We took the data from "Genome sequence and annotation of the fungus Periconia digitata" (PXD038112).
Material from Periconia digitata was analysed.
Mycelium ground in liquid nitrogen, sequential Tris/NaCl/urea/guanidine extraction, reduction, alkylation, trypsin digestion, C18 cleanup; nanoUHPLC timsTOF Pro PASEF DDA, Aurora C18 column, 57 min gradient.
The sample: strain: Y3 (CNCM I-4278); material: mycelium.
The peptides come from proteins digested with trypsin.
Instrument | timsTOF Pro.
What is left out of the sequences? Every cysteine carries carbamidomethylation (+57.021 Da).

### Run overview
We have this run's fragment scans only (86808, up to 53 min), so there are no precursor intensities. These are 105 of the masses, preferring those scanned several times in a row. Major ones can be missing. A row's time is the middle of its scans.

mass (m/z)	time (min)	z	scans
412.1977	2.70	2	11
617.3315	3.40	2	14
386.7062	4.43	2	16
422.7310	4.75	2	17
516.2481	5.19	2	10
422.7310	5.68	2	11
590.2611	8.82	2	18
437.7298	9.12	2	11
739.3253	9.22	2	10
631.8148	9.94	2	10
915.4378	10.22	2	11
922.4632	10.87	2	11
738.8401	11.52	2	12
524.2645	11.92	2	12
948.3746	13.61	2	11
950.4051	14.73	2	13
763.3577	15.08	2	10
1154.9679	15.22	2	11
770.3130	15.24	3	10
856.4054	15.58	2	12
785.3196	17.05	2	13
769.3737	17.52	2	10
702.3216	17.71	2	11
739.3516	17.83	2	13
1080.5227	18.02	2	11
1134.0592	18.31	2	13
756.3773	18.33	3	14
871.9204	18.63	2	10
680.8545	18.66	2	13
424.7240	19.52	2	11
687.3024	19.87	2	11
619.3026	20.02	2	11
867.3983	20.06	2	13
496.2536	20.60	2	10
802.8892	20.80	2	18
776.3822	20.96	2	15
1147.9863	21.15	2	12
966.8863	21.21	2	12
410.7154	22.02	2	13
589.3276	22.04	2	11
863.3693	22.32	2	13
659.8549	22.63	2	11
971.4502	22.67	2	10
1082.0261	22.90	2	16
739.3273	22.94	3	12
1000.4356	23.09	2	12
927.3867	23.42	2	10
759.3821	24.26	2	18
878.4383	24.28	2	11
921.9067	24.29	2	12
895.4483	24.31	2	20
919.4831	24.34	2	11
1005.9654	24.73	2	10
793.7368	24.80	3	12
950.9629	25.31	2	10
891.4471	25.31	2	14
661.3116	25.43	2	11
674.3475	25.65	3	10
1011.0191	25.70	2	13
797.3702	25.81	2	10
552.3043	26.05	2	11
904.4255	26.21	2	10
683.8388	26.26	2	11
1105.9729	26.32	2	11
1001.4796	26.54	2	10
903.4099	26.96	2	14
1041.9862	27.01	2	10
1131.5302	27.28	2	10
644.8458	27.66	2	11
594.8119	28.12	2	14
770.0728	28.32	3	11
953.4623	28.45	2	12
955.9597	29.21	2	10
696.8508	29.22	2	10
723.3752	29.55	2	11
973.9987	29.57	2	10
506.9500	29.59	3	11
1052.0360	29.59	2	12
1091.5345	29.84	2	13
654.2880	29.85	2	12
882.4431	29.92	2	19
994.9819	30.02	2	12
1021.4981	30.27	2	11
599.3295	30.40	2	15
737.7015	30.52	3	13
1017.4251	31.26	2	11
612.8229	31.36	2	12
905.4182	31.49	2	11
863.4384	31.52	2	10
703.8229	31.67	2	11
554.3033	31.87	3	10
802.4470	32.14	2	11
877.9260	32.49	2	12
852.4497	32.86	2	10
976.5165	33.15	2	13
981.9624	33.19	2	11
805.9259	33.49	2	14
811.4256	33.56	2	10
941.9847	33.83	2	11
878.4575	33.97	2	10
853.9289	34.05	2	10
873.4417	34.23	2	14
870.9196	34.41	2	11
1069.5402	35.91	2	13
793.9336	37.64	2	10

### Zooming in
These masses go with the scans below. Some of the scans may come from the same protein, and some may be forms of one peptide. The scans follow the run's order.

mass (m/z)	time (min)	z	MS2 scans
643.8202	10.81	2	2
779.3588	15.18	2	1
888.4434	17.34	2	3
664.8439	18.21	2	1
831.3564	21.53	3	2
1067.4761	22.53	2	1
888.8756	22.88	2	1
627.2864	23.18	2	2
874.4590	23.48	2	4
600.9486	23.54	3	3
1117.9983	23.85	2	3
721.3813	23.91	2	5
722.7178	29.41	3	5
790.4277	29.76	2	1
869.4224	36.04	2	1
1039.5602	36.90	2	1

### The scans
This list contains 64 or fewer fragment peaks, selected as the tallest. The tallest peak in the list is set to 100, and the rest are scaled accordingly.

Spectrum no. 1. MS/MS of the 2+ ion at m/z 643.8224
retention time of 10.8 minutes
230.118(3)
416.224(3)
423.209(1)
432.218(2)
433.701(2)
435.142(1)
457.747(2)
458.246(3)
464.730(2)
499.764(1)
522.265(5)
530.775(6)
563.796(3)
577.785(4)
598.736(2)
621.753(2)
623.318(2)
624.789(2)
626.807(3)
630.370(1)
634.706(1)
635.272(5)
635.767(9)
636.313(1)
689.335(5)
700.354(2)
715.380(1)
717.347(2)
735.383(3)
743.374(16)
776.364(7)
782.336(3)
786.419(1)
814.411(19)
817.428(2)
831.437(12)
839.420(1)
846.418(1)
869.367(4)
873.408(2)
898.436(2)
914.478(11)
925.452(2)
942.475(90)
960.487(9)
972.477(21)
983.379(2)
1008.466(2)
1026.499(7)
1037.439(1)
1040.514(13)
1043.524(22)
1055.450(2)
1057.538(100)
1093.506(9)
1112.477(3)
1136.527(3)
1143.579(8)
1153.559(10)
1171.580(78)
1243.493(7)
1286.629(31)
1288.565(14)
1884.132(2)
Explained peaks:
1057.54: y(10)
942.48: y(9)-H2O
1171.58: b(11)
1043.52: b(10)
972.48: b(9)
1040.51: y(10)-NH3
1153.56: b(11)-H2O
960.49: y(9)
1143.58: a(11)
776.36: b(7)
1026.50: b(10)-NH3
522.27: b(10)^2
689.34: b(6)
577.79: b(11)-NH3^2
735.38: y(7)
873.41: b(8)
432.22: y(8)^2
423.21: y(8)-H2O^2
Peptide: TQPPQHSPVAQP, confident, 99%
Protein: RNA polymerase II degradation factor 1 (PDIGIT_LOCUS13445, A0A9W4UQK3)

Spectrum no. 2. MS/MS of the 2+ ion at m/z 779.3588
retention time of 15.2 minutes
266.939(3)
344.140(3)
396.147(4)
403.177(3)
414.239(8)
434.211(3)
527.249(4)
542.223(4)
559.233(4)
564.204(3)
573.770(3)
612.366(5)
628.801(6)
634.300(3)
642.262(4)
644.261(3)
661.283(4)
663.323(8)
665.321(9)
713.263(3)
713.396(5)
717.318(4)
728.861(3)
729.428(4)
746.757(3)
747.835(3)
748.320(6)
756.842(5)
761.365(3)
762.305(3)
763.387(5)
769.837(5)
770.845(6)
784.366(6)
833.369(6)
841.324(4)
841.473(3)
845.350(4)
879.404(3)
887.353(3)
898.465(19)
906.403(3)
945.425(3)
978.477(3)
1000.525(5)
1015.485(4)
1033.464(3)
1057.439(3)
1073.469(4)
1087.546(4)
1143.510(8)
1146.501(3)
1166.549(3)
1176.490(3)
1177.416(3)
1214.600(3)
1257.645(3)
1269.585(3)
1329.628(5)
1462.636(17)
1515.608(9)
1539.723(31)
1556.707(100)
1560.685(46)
Explained peaks:
898.47: y(9)
665.32: y(13)^2
414.24: y(4)
770.85: precursor-NH3^2
1329.63: y(13)
713.40: y(7)
642.26: b(6)-H2O
559.23: b(5)
717.32: b(7)
845.35: b(8)
1073.47: b(10)
1214.60: y(12)
344.14: b(3)
Peptide: EVDQSTGQDLAPAAR, fairly confident, 90%
Protein: RNA helicase (PDIGIT_LOCUS1826, A0A9W4XEI3)

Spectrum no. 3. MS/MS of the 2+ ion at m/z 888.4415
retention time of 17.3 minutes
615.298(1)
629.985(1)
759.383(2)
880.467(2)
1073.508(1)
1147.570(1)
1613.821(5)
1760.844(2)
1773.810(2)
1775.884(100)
Explained peaks:
1775.88: precursor
1073.51: b(10)
Peptide: YPQAGIQSEVTAQQQK, tentative, 60%
Protein: RNA polymerase II degradation factor 1 (PDIGIT_LOCUS13445, A0A9W4UQK3), if the peptide is right

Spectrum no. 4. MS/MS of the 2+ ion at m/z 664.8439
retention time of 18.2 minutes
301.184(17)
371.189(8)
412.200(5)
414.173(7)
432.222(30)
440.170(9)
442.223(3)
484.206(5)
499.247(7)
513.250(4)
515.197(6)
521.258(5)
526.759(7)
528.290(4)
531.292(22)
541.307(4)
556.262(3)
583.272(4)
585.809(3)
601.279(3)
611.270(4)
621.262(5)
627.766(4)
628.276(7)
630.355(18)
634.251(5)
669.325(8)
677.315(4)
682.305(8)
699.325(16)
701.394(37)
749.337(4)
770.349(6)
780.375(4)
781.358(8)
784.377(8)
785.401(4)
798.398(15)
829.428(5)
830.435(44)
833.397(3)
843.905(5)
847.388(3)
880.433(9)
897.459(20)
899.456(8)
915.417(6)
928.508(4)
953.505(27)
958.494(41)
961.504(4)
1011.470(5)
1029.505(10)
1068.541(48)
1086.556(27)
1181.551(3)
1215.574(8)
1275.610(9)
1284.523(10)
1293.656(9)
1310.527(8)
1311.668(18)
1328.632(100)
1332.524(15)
Explained peaks:
1068.54: y(10)-H2O
830.44: y(8)
958.49: y(9)
701.39: y(7)
432.22: y(4)
1086.56: y(10)
531.29: y(5)
897.46: b(8)
630.36: y(6)
301.18: y(3)
699.33: b(6)
798.40: b(7)
880.43: b(8)-NH3
371.19: b(3)
781.36: b(7)-NH3
499.25: b(4)
1011.47: b(9)-NH3
780.38: b(7)-H2O
Peptide: LEQQEAVVMPGK, confident, 99%
Protein: RNA polymerase II degradation factor 1 (PDIGIT_LOCUS13445, A0A9W4UQK3)

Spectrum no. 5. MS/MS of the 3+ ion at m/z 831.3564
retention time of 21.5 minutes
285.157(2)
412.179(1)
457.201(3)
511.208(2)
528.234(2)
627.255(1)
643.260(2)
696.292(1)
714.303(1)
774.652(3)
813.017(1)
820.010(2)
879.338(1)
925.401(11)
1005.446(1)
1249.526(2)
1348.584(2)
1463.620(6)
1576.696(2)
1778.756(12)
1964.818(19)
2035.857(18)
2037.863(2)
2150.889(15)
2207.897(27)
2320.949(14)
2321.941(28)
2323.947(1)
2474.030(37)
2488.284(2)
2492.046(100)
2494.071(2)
Explained peaks:
2492.05: precursor
2321.94: y(21)
2207.90: y(20)
1964.82: y(17)
2035.86: y(18)
2150.89: y(19)
1778.76: y(15)
925.40: y(16)^2
1463.62: y(12)
774.65: y(21)^3
457.20: b(5)
643.26: b(7)
528.23: b(6)
1348.58: y(11)
285.16: b(3)
1576.70: y(13)
1249.53: y(10)
511.21: b(6)-NH3
696.29: b(8)-H2O
714.30: b(8)
1005.45: y(8)
Peptide: GLNGDADADSLDVDEDREEAETR, confident, 99%
Protein: RNA polymerase II degradation factor 1 (PDIGIT_LOCUS13445, A0A9W4UQK3)

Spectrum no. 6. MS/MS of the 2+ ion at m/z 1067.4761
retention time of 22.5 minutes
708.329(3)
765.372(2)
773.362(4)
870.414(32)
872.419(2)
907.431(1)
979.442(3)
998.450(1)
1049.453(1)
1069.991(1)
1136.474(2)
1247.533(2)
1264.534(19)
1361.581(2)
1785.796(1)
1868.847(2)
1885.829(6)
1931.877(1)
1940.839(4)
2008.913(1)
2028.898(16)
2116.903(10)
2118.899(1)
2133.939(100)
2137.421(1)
Explained peaks:
2133.94: precursor
870.41: y(9)
1264.53: b(11)
2028.90: b(19)
773.36: y(8)
1940.84: b(18)-NH3
708.33: b(6)
979.44: b(18)^2
1136.47: b(10)
1868.85: b(17)-H2O
1361.58: b(12)
1247.53: b(11)-NH3
1785.80: b(16)
1049.45: b(9)
Peptide: DNVEHLPDESQPPPTETAAS, fairly confident, 90%
Protein: RNA polymerase II degradation factor 1 (PDIGIT_LOCUS13445, A0A9W4UQK3)

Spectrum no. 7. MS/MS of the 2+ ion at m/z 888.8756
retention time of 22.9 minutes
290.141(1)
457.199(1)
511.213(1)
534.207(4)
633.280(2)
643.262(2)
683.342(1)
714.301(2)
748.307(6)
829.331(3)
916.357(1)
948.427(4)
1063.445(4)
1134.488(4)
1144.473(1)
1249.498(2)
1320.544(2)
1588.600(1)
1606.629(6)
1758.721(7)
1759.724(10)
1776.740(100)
Relative to scan 5, the neutral mass is about 715.31 Da lighter. The peaks in common include scan 5's b(5), b(7) and b(8). Moved by the same mass: scan 5's y(8) to 290.14 (y(2) here), y(10) to 534.21 (y(4) here), y(11) to 633.28 (y(5) here), y(12) to 748.31 (y(6) here), y(15) to 1063.45 (y(9) here).
Explained peaks:
1776.74: precursor
748.31: y(6)
1606.63: y(15)
948.43: y(8)
1063.45: y(9)
534.21: y(4)
1134.49: y(10)
829.33: b(9)
643.26: b(7)
714.30: b(8)
1320.54: y(12)
633.28: y(5)
1249.50: y(11)
1144.47: b(12)
290.14: y(2)
1588.60: y(15)-H2O
916.36: b(10)
511.21: b(6)-NH3
457.20: b(5)
Peptide: GLNGDADADSLDVDEDR, confident, 99%
Protein: RNA polymerase II degradation factor 1 (PDIGIT_LOCUS13445, A0A9W4UQK3)

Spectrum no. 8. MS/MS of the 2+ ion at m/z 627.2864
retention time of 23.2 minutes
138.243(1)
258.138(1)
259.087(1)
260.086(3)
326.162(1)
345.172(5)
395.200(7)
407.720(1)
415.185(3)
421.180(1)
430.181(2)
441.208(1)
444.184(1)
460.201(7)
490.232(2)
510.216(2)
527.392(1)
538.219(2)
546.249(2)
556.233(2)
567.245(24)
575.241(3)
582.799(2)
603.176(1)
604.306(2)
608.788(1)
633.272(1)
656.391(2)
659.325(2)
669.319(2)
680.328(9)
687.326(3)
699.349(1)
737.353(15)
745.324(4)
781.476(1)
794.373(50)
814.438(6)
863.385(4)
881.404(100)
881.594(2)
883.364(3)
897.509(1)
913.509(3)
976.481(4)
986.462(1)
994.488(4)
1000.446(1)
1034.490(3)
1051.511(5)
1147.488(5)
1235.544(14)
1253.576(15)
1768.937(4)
Explained peaks:
881.40: y(9)
794.37: y(8)
567.25: y(5)
737.35: y(7)
680.33: y(6)
395.20: y(3)
460.20: b(5)
1051.51: y(11)
345.17: internal SGLS
994.49: y(10)
976.48: y(10)-H2O
1034.49: y(11)-NH3
687.33: b(8)
260.09: b(3)
669.32: b(8)-H2O
556.23: b(7)-H2O
441.21: y(9)^2
Peptide: DSGLSGGLGDYGR, confident, 99%
Protein: RNA polymerase II degradation factor 1 (PDIGIT_LOCUS13445, A0A9W4UQK3)

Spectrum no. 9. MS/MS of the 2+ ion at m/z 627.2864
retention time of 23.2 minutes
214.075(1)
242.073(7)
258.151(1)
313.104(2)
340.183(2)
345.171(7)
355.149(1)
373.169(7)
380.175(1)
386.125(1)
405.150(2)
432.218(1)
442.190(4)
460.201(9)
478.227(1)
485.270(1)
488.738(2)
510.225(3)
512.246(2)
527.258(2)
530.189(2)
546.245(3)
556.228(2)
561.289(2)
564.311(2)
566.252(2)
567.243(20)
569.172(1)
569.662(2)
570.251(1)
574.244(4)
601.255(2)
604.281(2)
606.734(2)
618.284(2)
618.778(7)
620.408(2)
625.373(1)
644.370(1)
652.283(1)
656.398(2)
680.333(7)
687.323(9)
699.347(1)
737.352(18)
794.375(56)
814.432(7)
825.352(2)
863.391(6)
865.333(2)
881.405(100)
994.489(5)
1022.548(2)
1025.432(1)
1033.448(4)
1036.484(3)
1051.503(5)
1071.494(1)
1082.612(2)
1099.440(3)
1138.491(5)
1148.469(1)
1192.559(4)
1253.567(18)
The same precursor as scan 8 and at about the same time. Shared peaks include that scan's b(8), y(5), y(6), y(7), y(8), y(9), y(10) and y(11).
Explained peaks:
881.41: y(9)
794.38: y(8)
567.24: y(5)
1253.57: precursor
737.35: y(7)
460.20: b(5)
687.32: b(8)
373.17: b(4)
680.33: y(6)
242.07: b(3)-H2O
618.78: precursor-NH3^2
863.39: y(9)-H2O
994.49: y(10)
1051.50: y(11)
442.19: b(5)-H2O
574.24: b(7)
510.23: y(4)
546.25: a(7)
618.28: precursor-H2O^2
488.74: y(10)-H2O^2
556.23: b(7)-H2O
Peptide: DSGLSGGLGDYGR, confident, 99%
Protein: RNA polymerase II degradation factor 1 (PDIGIT_LOCUS13445, A0A9W4UQK3)

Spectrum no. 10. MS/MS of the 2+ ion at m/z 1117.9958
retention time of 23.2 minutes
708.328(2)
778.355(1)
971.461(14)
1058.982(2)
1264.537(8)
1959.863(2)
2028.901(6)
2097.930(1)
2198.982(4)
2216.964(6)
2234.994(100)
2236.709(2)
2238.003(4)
Relative to scan 6, the neutral mass is about 101.04 Da heavier. The peaks in common include that scan's b(6), b(11) and b(19). Moved by the same mass: scan 6's y(9) to 971.46 (y(10) here).
Explained peaks:
2234.99: precursor
971.46: y(10)
1264.54: b(11)
2028.90: b(19)
708.33: b(6)
2097.93: b(20)-H2O
778.36: b(14)^2
Peptide: DNVEHLPDESQPPPTETAAST, tentative, 60%
Protein: RNA polymerase II degradation factor 1 (PDIGIT_LOCUS13445, A0A9W4UQK3), if the peptide is right

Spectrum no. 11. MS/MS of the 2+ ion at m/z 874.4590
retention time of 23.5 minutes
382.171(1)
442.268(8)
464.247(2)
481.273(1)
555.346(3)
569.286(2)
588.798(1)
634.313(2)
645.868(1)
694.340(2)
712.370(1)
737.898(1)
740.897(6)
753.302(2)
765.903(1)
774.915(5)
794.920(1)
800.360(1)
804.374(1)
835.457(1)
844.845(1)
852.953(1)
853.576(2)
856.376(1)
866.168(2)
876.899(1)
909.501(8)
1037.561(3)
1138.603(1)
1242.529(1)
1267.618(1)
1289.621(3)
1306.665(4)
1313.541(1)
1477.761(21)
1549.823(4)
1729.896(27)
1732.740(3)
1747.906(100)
Explained peaks:
1747.91: precursor
1477.76: y(13)
442.27: y(4)
909.50: y(8)
774.92: y(14)^2
1306.67: b(12)
1037.56: y(9)
1289.62: b(12)-NH3
555.35: y(5)
464.25: b(5)-NH3
694.34: b(7)-NH3
1138.60: y(10)
481.27: b(5)
765.90: y(14)-H2O^2
Peptide: QAAPIETQPQEIPTPK, confident, 99%
Protein: RNA polymerase II degradation factor 1 (PDIGIT_LOCUS13445, A0A9W4UQK3)

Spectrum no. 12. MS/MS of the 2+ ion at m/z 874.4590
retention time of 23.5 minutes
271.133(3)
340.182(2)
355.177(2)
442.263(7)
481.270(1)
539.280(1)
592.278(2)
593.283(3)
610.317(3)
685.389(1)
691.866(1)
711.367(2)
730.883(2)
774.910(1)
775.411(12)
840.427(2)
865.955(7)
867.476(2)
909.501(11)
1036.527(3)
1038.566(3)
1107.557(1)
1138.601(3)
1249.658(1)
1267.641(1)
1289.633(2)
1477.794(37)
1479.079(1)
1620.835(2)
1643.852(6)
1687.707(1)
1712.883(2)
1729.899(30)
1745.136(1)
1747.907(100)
The same precursor as scan 11 and at about the same time. The peaks in common include that scan's b(5), y(4), y(8), y(10) and y(14)^2.
Explained peaks:
1747.91: precursor
1477.79: y(13)
909.50: y(8)
865.96: precursor-NH3^2
442.26: y(4)
1138.60: y(10)
593.28: b(6)-NH3
271.13: b(3)
610.32: b(6)
1289.63: b(12)-NH3
730.88: y(13)-NH3^2
711.37: b(7)
340.18: internal PIE
774.91: y(14)^2
481.27: b(5)
1267.64: y(11)
Peptide: QAAPIETQPQEIPTPK, fairly confident, 90%
Protein: RNA polymerase II degradation factor 1 (PDIGIT_LOCUS13445, A0A9W4UQK3)

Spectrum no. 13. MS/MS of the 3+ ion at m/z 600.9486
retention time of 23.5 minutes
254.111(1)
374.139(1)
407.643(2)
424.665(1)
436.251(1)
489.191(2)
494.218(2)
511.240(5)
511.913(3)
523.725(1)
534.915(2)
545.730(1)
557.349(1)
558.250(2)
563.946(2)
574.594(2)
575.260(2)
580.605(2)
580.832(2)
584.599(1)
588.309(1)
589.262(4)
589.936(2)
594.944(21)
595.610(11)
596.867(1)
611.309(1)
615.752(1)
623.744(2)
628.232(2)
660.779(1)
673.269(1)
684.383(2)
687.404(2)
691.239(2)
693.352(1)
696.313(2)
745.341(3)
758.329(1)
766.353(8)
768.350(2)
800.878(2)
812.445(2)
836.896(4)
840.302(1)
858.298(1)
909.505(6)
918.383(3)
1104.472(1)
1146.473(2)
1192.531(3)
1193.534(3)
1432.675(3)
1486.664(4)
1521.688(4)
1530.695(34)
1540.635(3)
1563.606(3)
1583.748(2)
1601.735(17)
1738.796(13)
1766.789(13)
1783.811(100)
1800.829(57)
Explained peaks:
1800.83: precursor
1530.70: y(13)
594.94: precursor-H2O^3
1601.74: y(14)
909.51: y(8)
836.90: y(15)^2
1540.64: b(14)-NH3
812.45: y(7)
684.38: y(6)
1583.75: y(14)-H2O
660.78: y(11)^2
254.11: b(3)-NH3
Peptide: QAAPIETQPQEIPTPK and an iron(III) ion in place of three protons (+52.911 Da), position not fixed by the fragments, tentative, 40%
Protein: RNA polymerase II degradation factor 1 (PDIGIT_LOCUS13445, A0A9W4UQK3), if the peptide is right

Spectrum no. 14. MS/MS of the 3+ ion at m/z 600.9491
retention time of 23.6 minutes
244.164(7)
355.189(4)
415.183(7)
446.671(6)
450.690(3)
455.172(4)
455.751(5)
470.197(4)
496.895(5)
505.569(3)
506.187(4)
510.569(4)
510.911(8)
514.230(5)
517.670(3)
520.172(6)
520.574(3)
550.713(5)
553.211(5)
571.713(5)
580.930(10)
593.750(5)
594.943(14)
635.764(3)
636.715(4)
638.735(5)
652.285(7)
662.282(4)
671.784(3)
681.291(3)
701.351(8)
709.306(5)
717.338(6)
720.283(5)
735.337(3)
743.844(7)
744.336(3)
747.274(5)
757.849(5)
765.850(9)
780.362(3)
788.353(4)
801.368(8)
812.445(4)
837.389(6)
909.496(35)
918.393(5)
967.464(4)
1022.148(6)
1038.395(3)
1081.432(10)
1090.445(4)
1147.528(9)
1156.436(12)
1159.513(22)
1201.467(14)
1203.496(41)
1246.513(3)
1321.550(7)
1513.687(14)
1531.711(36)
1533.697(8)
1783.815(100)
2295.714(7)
Explained peaks:
909.50: y(8)
594.94: precursor-H2O^3
765.85: y(13)^2
801.37: y(14)^2
244.16: y(2)
812.45: y(7)
Peptide: QAAPIETQPQEIPTPK plus an iron(III) ion in place of three protons (+52.911 Da), site not determined, tentative, 40%
Protein: RNA polymerase II degradation factor 1 (PDIGIT_LOCUS13445, A0A9W4UQK3), if the peptide is right

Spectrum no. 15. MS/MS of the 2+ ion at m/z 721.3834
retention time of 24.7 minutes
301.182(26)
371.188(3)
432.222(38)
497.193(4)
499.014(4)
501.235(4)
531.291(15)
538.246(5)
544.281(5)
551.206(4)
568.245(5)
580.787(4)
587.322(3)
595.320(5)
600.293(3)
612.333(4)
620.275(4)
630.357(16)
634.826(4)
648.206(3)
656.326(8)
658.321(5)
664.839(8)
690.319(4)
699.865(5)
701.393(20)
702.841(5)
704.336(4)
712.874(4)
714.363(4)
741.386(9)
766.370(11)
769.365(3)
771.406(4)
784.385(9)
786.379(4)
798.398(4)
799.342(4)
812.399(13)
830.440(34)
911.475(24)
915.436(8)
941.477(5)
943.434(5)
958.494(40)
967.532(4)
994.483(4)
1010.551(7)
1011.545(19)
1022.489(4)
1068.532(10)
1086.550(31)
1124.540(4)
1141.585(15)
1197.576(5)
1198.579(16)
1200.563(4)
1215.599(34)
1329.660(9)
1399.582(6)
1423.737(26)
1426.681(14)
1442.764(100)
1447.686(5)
Compared with scan 4, this peptide measures about 113.08 Da heavier. The peaks in common include scan 4's y(3), y(4), y(5), y(6), y(7), y(8), y(9) and y(10). Moved by the same mass: scan 4's b(4) to 612.33 (b(5) here), b(6) to 812.40 (b(7) here), b(7) to 911.48 (b(8) here), b(8) to 1010.55 (b(9) here).
Explained peaks:
958.49: y(9)
432.22: y(4)
1215.60: y(11)
830.44: y(8)
1086.55: y(10)
301.18: y(3)
911.48: b(8)
701.39: y(7)
1198.58: y(11)-NH3
630.36: y(6)
1141.59: b(10)
531.29: y(5)
812.40: b(7)
1068.53: y(10)-H2O
741.39: b(6)
656.33: y(12)-NH3^2
664.84: y(12)^2
1010.55: b(9)
941.48: y(9)-NH3
1197.58: y(11)-H2O
712.87: precursor-NH3^2
1124.54: b(10)-NH3
612.33: b(5)
371.19: internal LEQ
Peptide: ILEQQEAVVMPGK, confident, 99%
Protein: RNA polymerase II degradation factor 1 (PDIGIT_LOCUS13445, A0A9W4UQK3)

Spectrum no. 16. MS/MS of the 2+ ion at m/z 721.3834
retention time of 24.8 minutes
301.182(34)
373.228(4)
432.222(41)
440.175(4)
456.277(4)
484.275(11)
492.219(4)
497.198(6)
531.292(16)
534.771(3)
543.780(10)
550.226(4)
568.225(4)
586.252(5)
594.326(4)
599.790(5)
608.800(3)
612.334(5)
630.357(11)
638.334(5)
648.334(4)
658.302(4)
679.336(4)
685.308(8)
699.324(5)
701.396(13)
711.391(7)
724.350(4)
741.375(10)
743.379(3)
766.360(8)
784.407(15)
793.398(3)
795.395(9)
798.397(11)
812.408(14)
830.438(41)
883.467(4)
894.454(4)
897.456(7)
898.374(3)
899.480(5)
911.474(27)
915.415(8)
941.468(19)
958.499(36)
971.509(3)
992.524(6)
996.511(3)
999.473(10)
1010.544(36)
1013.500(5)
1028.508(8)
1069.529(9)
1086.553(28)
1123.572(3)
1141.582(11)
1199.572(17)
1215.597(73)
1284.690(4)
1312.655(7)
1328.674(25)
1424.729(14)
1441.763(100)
Same precursor as scan 15 and at about the same time. Shared peaks include scan 15's y(4), y(5), y(6), y(7), y(8), y(9), y(10) and y(11).
Explained peaks:
1441.76: precursor
1215.60: y(11)
432.22: y(4)
830.44: y(8)
958.50: y(9)
1010.54: b(9)
301.18: y(3)
1086.55: y(10)
911.47: b(8)
1328.67: y(12)
941.47: y(9)-NH3
531.29: y(5)
812.41: b(7)
701.40: y(7)
630.36: y(6)
1141.58: b(10)
484.28: b(4)
741.38: b(6)
543.78: y(10)^2
1069.53: y(10)-NH3
992.52: b(9)-H2O
612.33: b(5)
599.79: y(11)-NH3^2
456.28: a(4)
894.45: b(8)-NH3
594.33: b(5)-H2O
724.35: b(6)-NH3
1123.57: b(10)-H2O
534.77: y(10)-H2O^2
Peptide: ILEQQEAVVMPGK, confident, 99%
Protein: RNA polymerase II degradation factor 1 (PDIGIT_LOCUS13445, A0A9W4UQK3)

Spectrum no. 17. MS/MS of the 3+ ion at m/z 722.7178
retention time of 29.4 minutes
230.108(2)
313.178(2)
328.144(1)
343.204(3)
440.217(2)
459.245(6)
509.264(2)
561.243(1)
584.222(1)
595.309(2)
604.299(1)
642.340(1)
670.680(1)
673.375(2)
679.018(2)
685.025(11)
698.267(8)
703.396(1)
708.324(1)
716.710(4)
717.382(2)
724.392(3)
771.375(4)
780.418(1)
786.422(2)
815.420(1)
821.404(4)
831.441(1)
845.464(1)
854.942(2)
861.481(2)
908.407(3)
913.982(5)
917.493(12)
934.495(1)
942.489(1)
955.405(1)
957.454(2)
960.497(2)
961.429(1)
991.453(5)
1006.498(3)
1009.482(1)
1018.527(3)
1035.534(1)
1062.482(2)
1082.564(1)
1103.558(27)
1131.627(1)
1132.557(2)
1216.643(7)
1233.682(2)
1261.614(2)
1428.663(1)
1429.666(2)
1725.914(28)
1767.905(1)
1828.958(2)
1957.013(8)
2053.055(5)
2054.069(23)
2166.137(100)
Explained peaks:
2166.14: precursor
1725.91: y(16)
917.49: y(8)
685.03: y(19)^3
459.25: y(8)^2
2053.06: y(19)
913.98: y(17)^2
716.71: precursor-H2O^3
821.40: b(8)
1018.53: y(9)
673.38: y(12)^2
786.42: y(14)^2
854.94: y(16)-NH3^2
595.31: b(6)
1131.63: y(10)
1035.53: b(10)
934.50: b(9)
Peptide: LPETPGPELTLTPSKDELTK, fairly confident, 90%
Protein: RNA polymerase II degradation factor 1 (PDIGIT_LOCUS13445, A0A9W4UQK3)

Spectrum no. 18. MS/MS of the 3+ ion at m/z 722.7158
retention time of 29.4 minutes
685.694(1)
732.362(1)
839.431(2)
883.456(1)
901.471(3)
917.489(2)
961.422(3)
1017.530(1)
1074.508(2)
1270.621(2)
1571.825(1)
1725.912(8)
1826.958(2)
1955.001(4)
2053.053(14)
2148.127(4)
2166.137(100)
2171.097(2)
Same precursor as scan 17 and at about the same time. Shared peaks include scan 17's y(8), y(16) and y(19).
Explained peaks:
2166.14: precursor
2053.05: y(19)
1725.91: y(16)
917.49: y(8)
1826.96: y(17)
Peptide: LPETPGPELTLTPSKDELTK, fairly confident, 90%
Protein: RNA polymerase II degradation factor 1 (PDIGIT_LOCUS13445, A0A9W4UQK3)

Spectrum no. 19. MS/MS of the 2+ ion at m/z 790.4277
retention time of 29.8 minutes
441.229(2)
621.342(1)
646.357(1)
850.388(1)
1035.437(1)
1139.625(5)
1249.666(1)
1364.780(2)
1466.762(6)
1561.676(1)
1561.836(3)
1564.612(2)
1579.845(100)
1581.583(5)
Explained peaks:
1466.76: y(14)
1139.63: y(11)
441.23: b(4)
1249.67: b(12)
Peptide: LPETPGPELTLTPSK, tentative, 60%
Protein: RNA polymerase II degradation factor 1 (PDIGIT_LOCUS13445, A0A9W4UQK3), if the peptide is right

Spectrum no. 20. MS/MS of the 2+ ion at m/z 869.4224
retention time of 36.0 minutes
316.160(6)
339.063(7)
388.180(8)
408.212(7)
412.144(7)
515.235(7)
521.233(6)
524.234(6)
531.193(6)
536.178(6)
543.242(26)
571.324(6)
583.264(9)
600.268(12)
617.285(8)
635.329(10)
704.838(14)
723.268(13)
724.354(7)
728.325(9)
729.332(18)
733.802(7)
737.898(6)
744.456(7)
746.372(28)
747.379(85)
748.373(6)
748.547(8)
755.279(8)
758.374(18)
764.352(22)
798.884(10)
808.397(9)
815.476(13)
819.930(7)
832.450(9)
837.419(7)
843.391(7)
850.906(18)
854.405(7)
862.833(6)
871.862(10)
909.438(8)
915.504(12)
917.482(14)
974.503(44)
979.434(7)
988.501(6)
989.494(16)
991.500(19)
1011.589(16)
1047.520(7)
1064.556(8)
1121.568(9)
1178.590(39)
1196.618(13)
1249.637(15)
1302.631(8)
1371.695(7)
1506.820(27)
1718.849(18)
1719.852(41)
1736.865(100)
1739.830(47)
Explained peaks:
747.38: y(7)
974.50: y(10)
1178.59: y(12)
764.35: b(9)
991.50: b(12)
1249.64: y(13)
917.48: y(9)
1121.57: y(11)
388.18: b(5)
1302.63: b(15)
617.29: b(8)
Peptide: SATAGTAGFGGLPDVFGGR, fairly confident, 90%
Protein: RNA polymerase II degradation factor 1 (PDIGIT_LOCUS13445, A0A9W4UQK3)

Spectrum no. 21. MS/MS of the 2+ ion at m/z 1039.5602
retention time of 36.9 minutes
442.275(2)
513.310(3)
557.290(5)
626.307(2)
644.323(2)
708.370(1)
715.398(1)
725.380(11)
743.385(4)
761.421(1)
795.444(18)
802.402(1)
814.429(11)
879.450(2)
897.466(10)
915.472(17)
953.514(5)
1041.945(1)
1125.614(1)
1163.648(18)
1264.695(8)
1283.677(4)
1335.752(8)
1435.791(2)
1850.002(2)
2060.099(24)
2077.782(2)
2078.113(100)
Explained peaks:
2078.11: precursor
1163.65: y(12)
795.44: y(8)
915.47: b(10)
814.43: b(9)
725.38: b(8)-H2O
897.47: b(10)-H2O
1264.70: y(13)
557.29: b(6)
953.51: y(10)
743.39: b(8)
1283.68: b(14)
513.31: y(5)
442.28: y(4)
626.31: b(7)-H2O
1850.00: y(20)
644.32: b(7)
715.40: a(8)
1125.61: b(12)
761.42: y(16)^2
Peptide: DIGSLASVATPLGTPGQAPIGR, fairly confident, 90%
Protein: RNA polymerase II degradation factor 1 (PDIGIT_LOCUS13445, A0A9W4UQK3)

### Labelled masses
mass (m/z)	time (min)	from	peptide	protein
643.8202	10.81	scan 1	TQPPQHSPVAQP	RNA polymerase II degradation factor 1 (A0A9W4UQK3)
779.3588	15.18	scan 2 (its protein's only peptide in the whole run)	EVDQSTGQDLAPAAR	RNA helicase (A0A9W4XEI3) (rests on one peptide)
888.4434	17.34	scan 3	YPQAGIQSEVTAQQQK (uncertain)	RNA polymerase II degradation factor 1 (A0A9W4UQK3), if the peptide is right
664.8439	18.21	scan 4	LEQQEAVVMPGK	RNA polymerase II degradation factor 1 (A0A9W4UQK3)
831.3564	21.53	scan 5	GLNGDADADSLDVDEDREEAETR	RNA polymerase II degradation factor 1 (A0A9W4UQK3)
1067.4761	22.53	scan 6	DNVEHLPDESQPPPTETAAS	RNA polymerase II degradation factor 1 (A0A9W4UQK3)
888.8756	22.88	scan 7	GLNGDADADSLDVDEDR	RNA polymerase II degradation factor 1 (A0A9W4UQK3)
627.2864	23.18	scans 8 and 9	DSGLSGGLGDYGR	RNA polymerase II degradation factor 1 (A0A9W4UQK3)
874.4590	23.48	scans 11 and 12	QAAPIETQPQEIPTPK	RNA polymerase II degradation factor 1 (A0A9W4UQK3)
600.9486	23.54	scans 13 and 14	QAAPIETQPQEIPTPK, carrying an iron(III) ion in place of three protons (+52.911 Da) at an undetermined site (only a guess)	RNA polymerase II degradation factor 1 (A0A9W4UQK3), if the peptide is right
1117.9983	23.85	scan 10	DNVEHLPDESQPPPTETAAST (uncertain)	RNA polymerase II degradation factor 1 (A0A9W4UQK3), if the peptide is right
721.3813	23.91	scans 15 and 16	ILEQQEAVVMPGK	RNA polymerase II degradation factor 1 (A0A9W4UQK3)
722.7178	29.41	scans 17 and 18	LPETPGPELTLTPSKDELTK	RNA polymerase II degradation factor 1 (A0A9W4UQK3)
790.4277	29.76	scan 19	LPETPGPELTLTPSK (uncertain)	RNA polymerase II degradation factor 1 (A0A9W4UQK3), if the peptide is right
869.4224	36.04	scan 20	SATAGTAGFGGLPDVFGGR	RNA polymerase II degradation factor 1 (A0A9W4UQK3)
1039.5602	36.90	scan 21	DIGSLASVATPLGTPGQAPIGR	RNA polymerase II degradation factor 1 (A0A9W4UQK3)

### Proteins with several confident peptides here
- Scans 1, 4, 5, 6, 7, 8, 9, 11, 12, 15, 16, 17, 18, 20 and 21: 11 peptides of RNA polymerase II degradation factor 1 (PDIGIT_LOCUS13445, A0A9W4UQK3). These scans cover residues 298-337, 344-365, 392-404, 418-452, 462-477, 757-769 and 780-798 of its 934 residues. Scans 3, 10, 13, 14 and 19 may belong here too.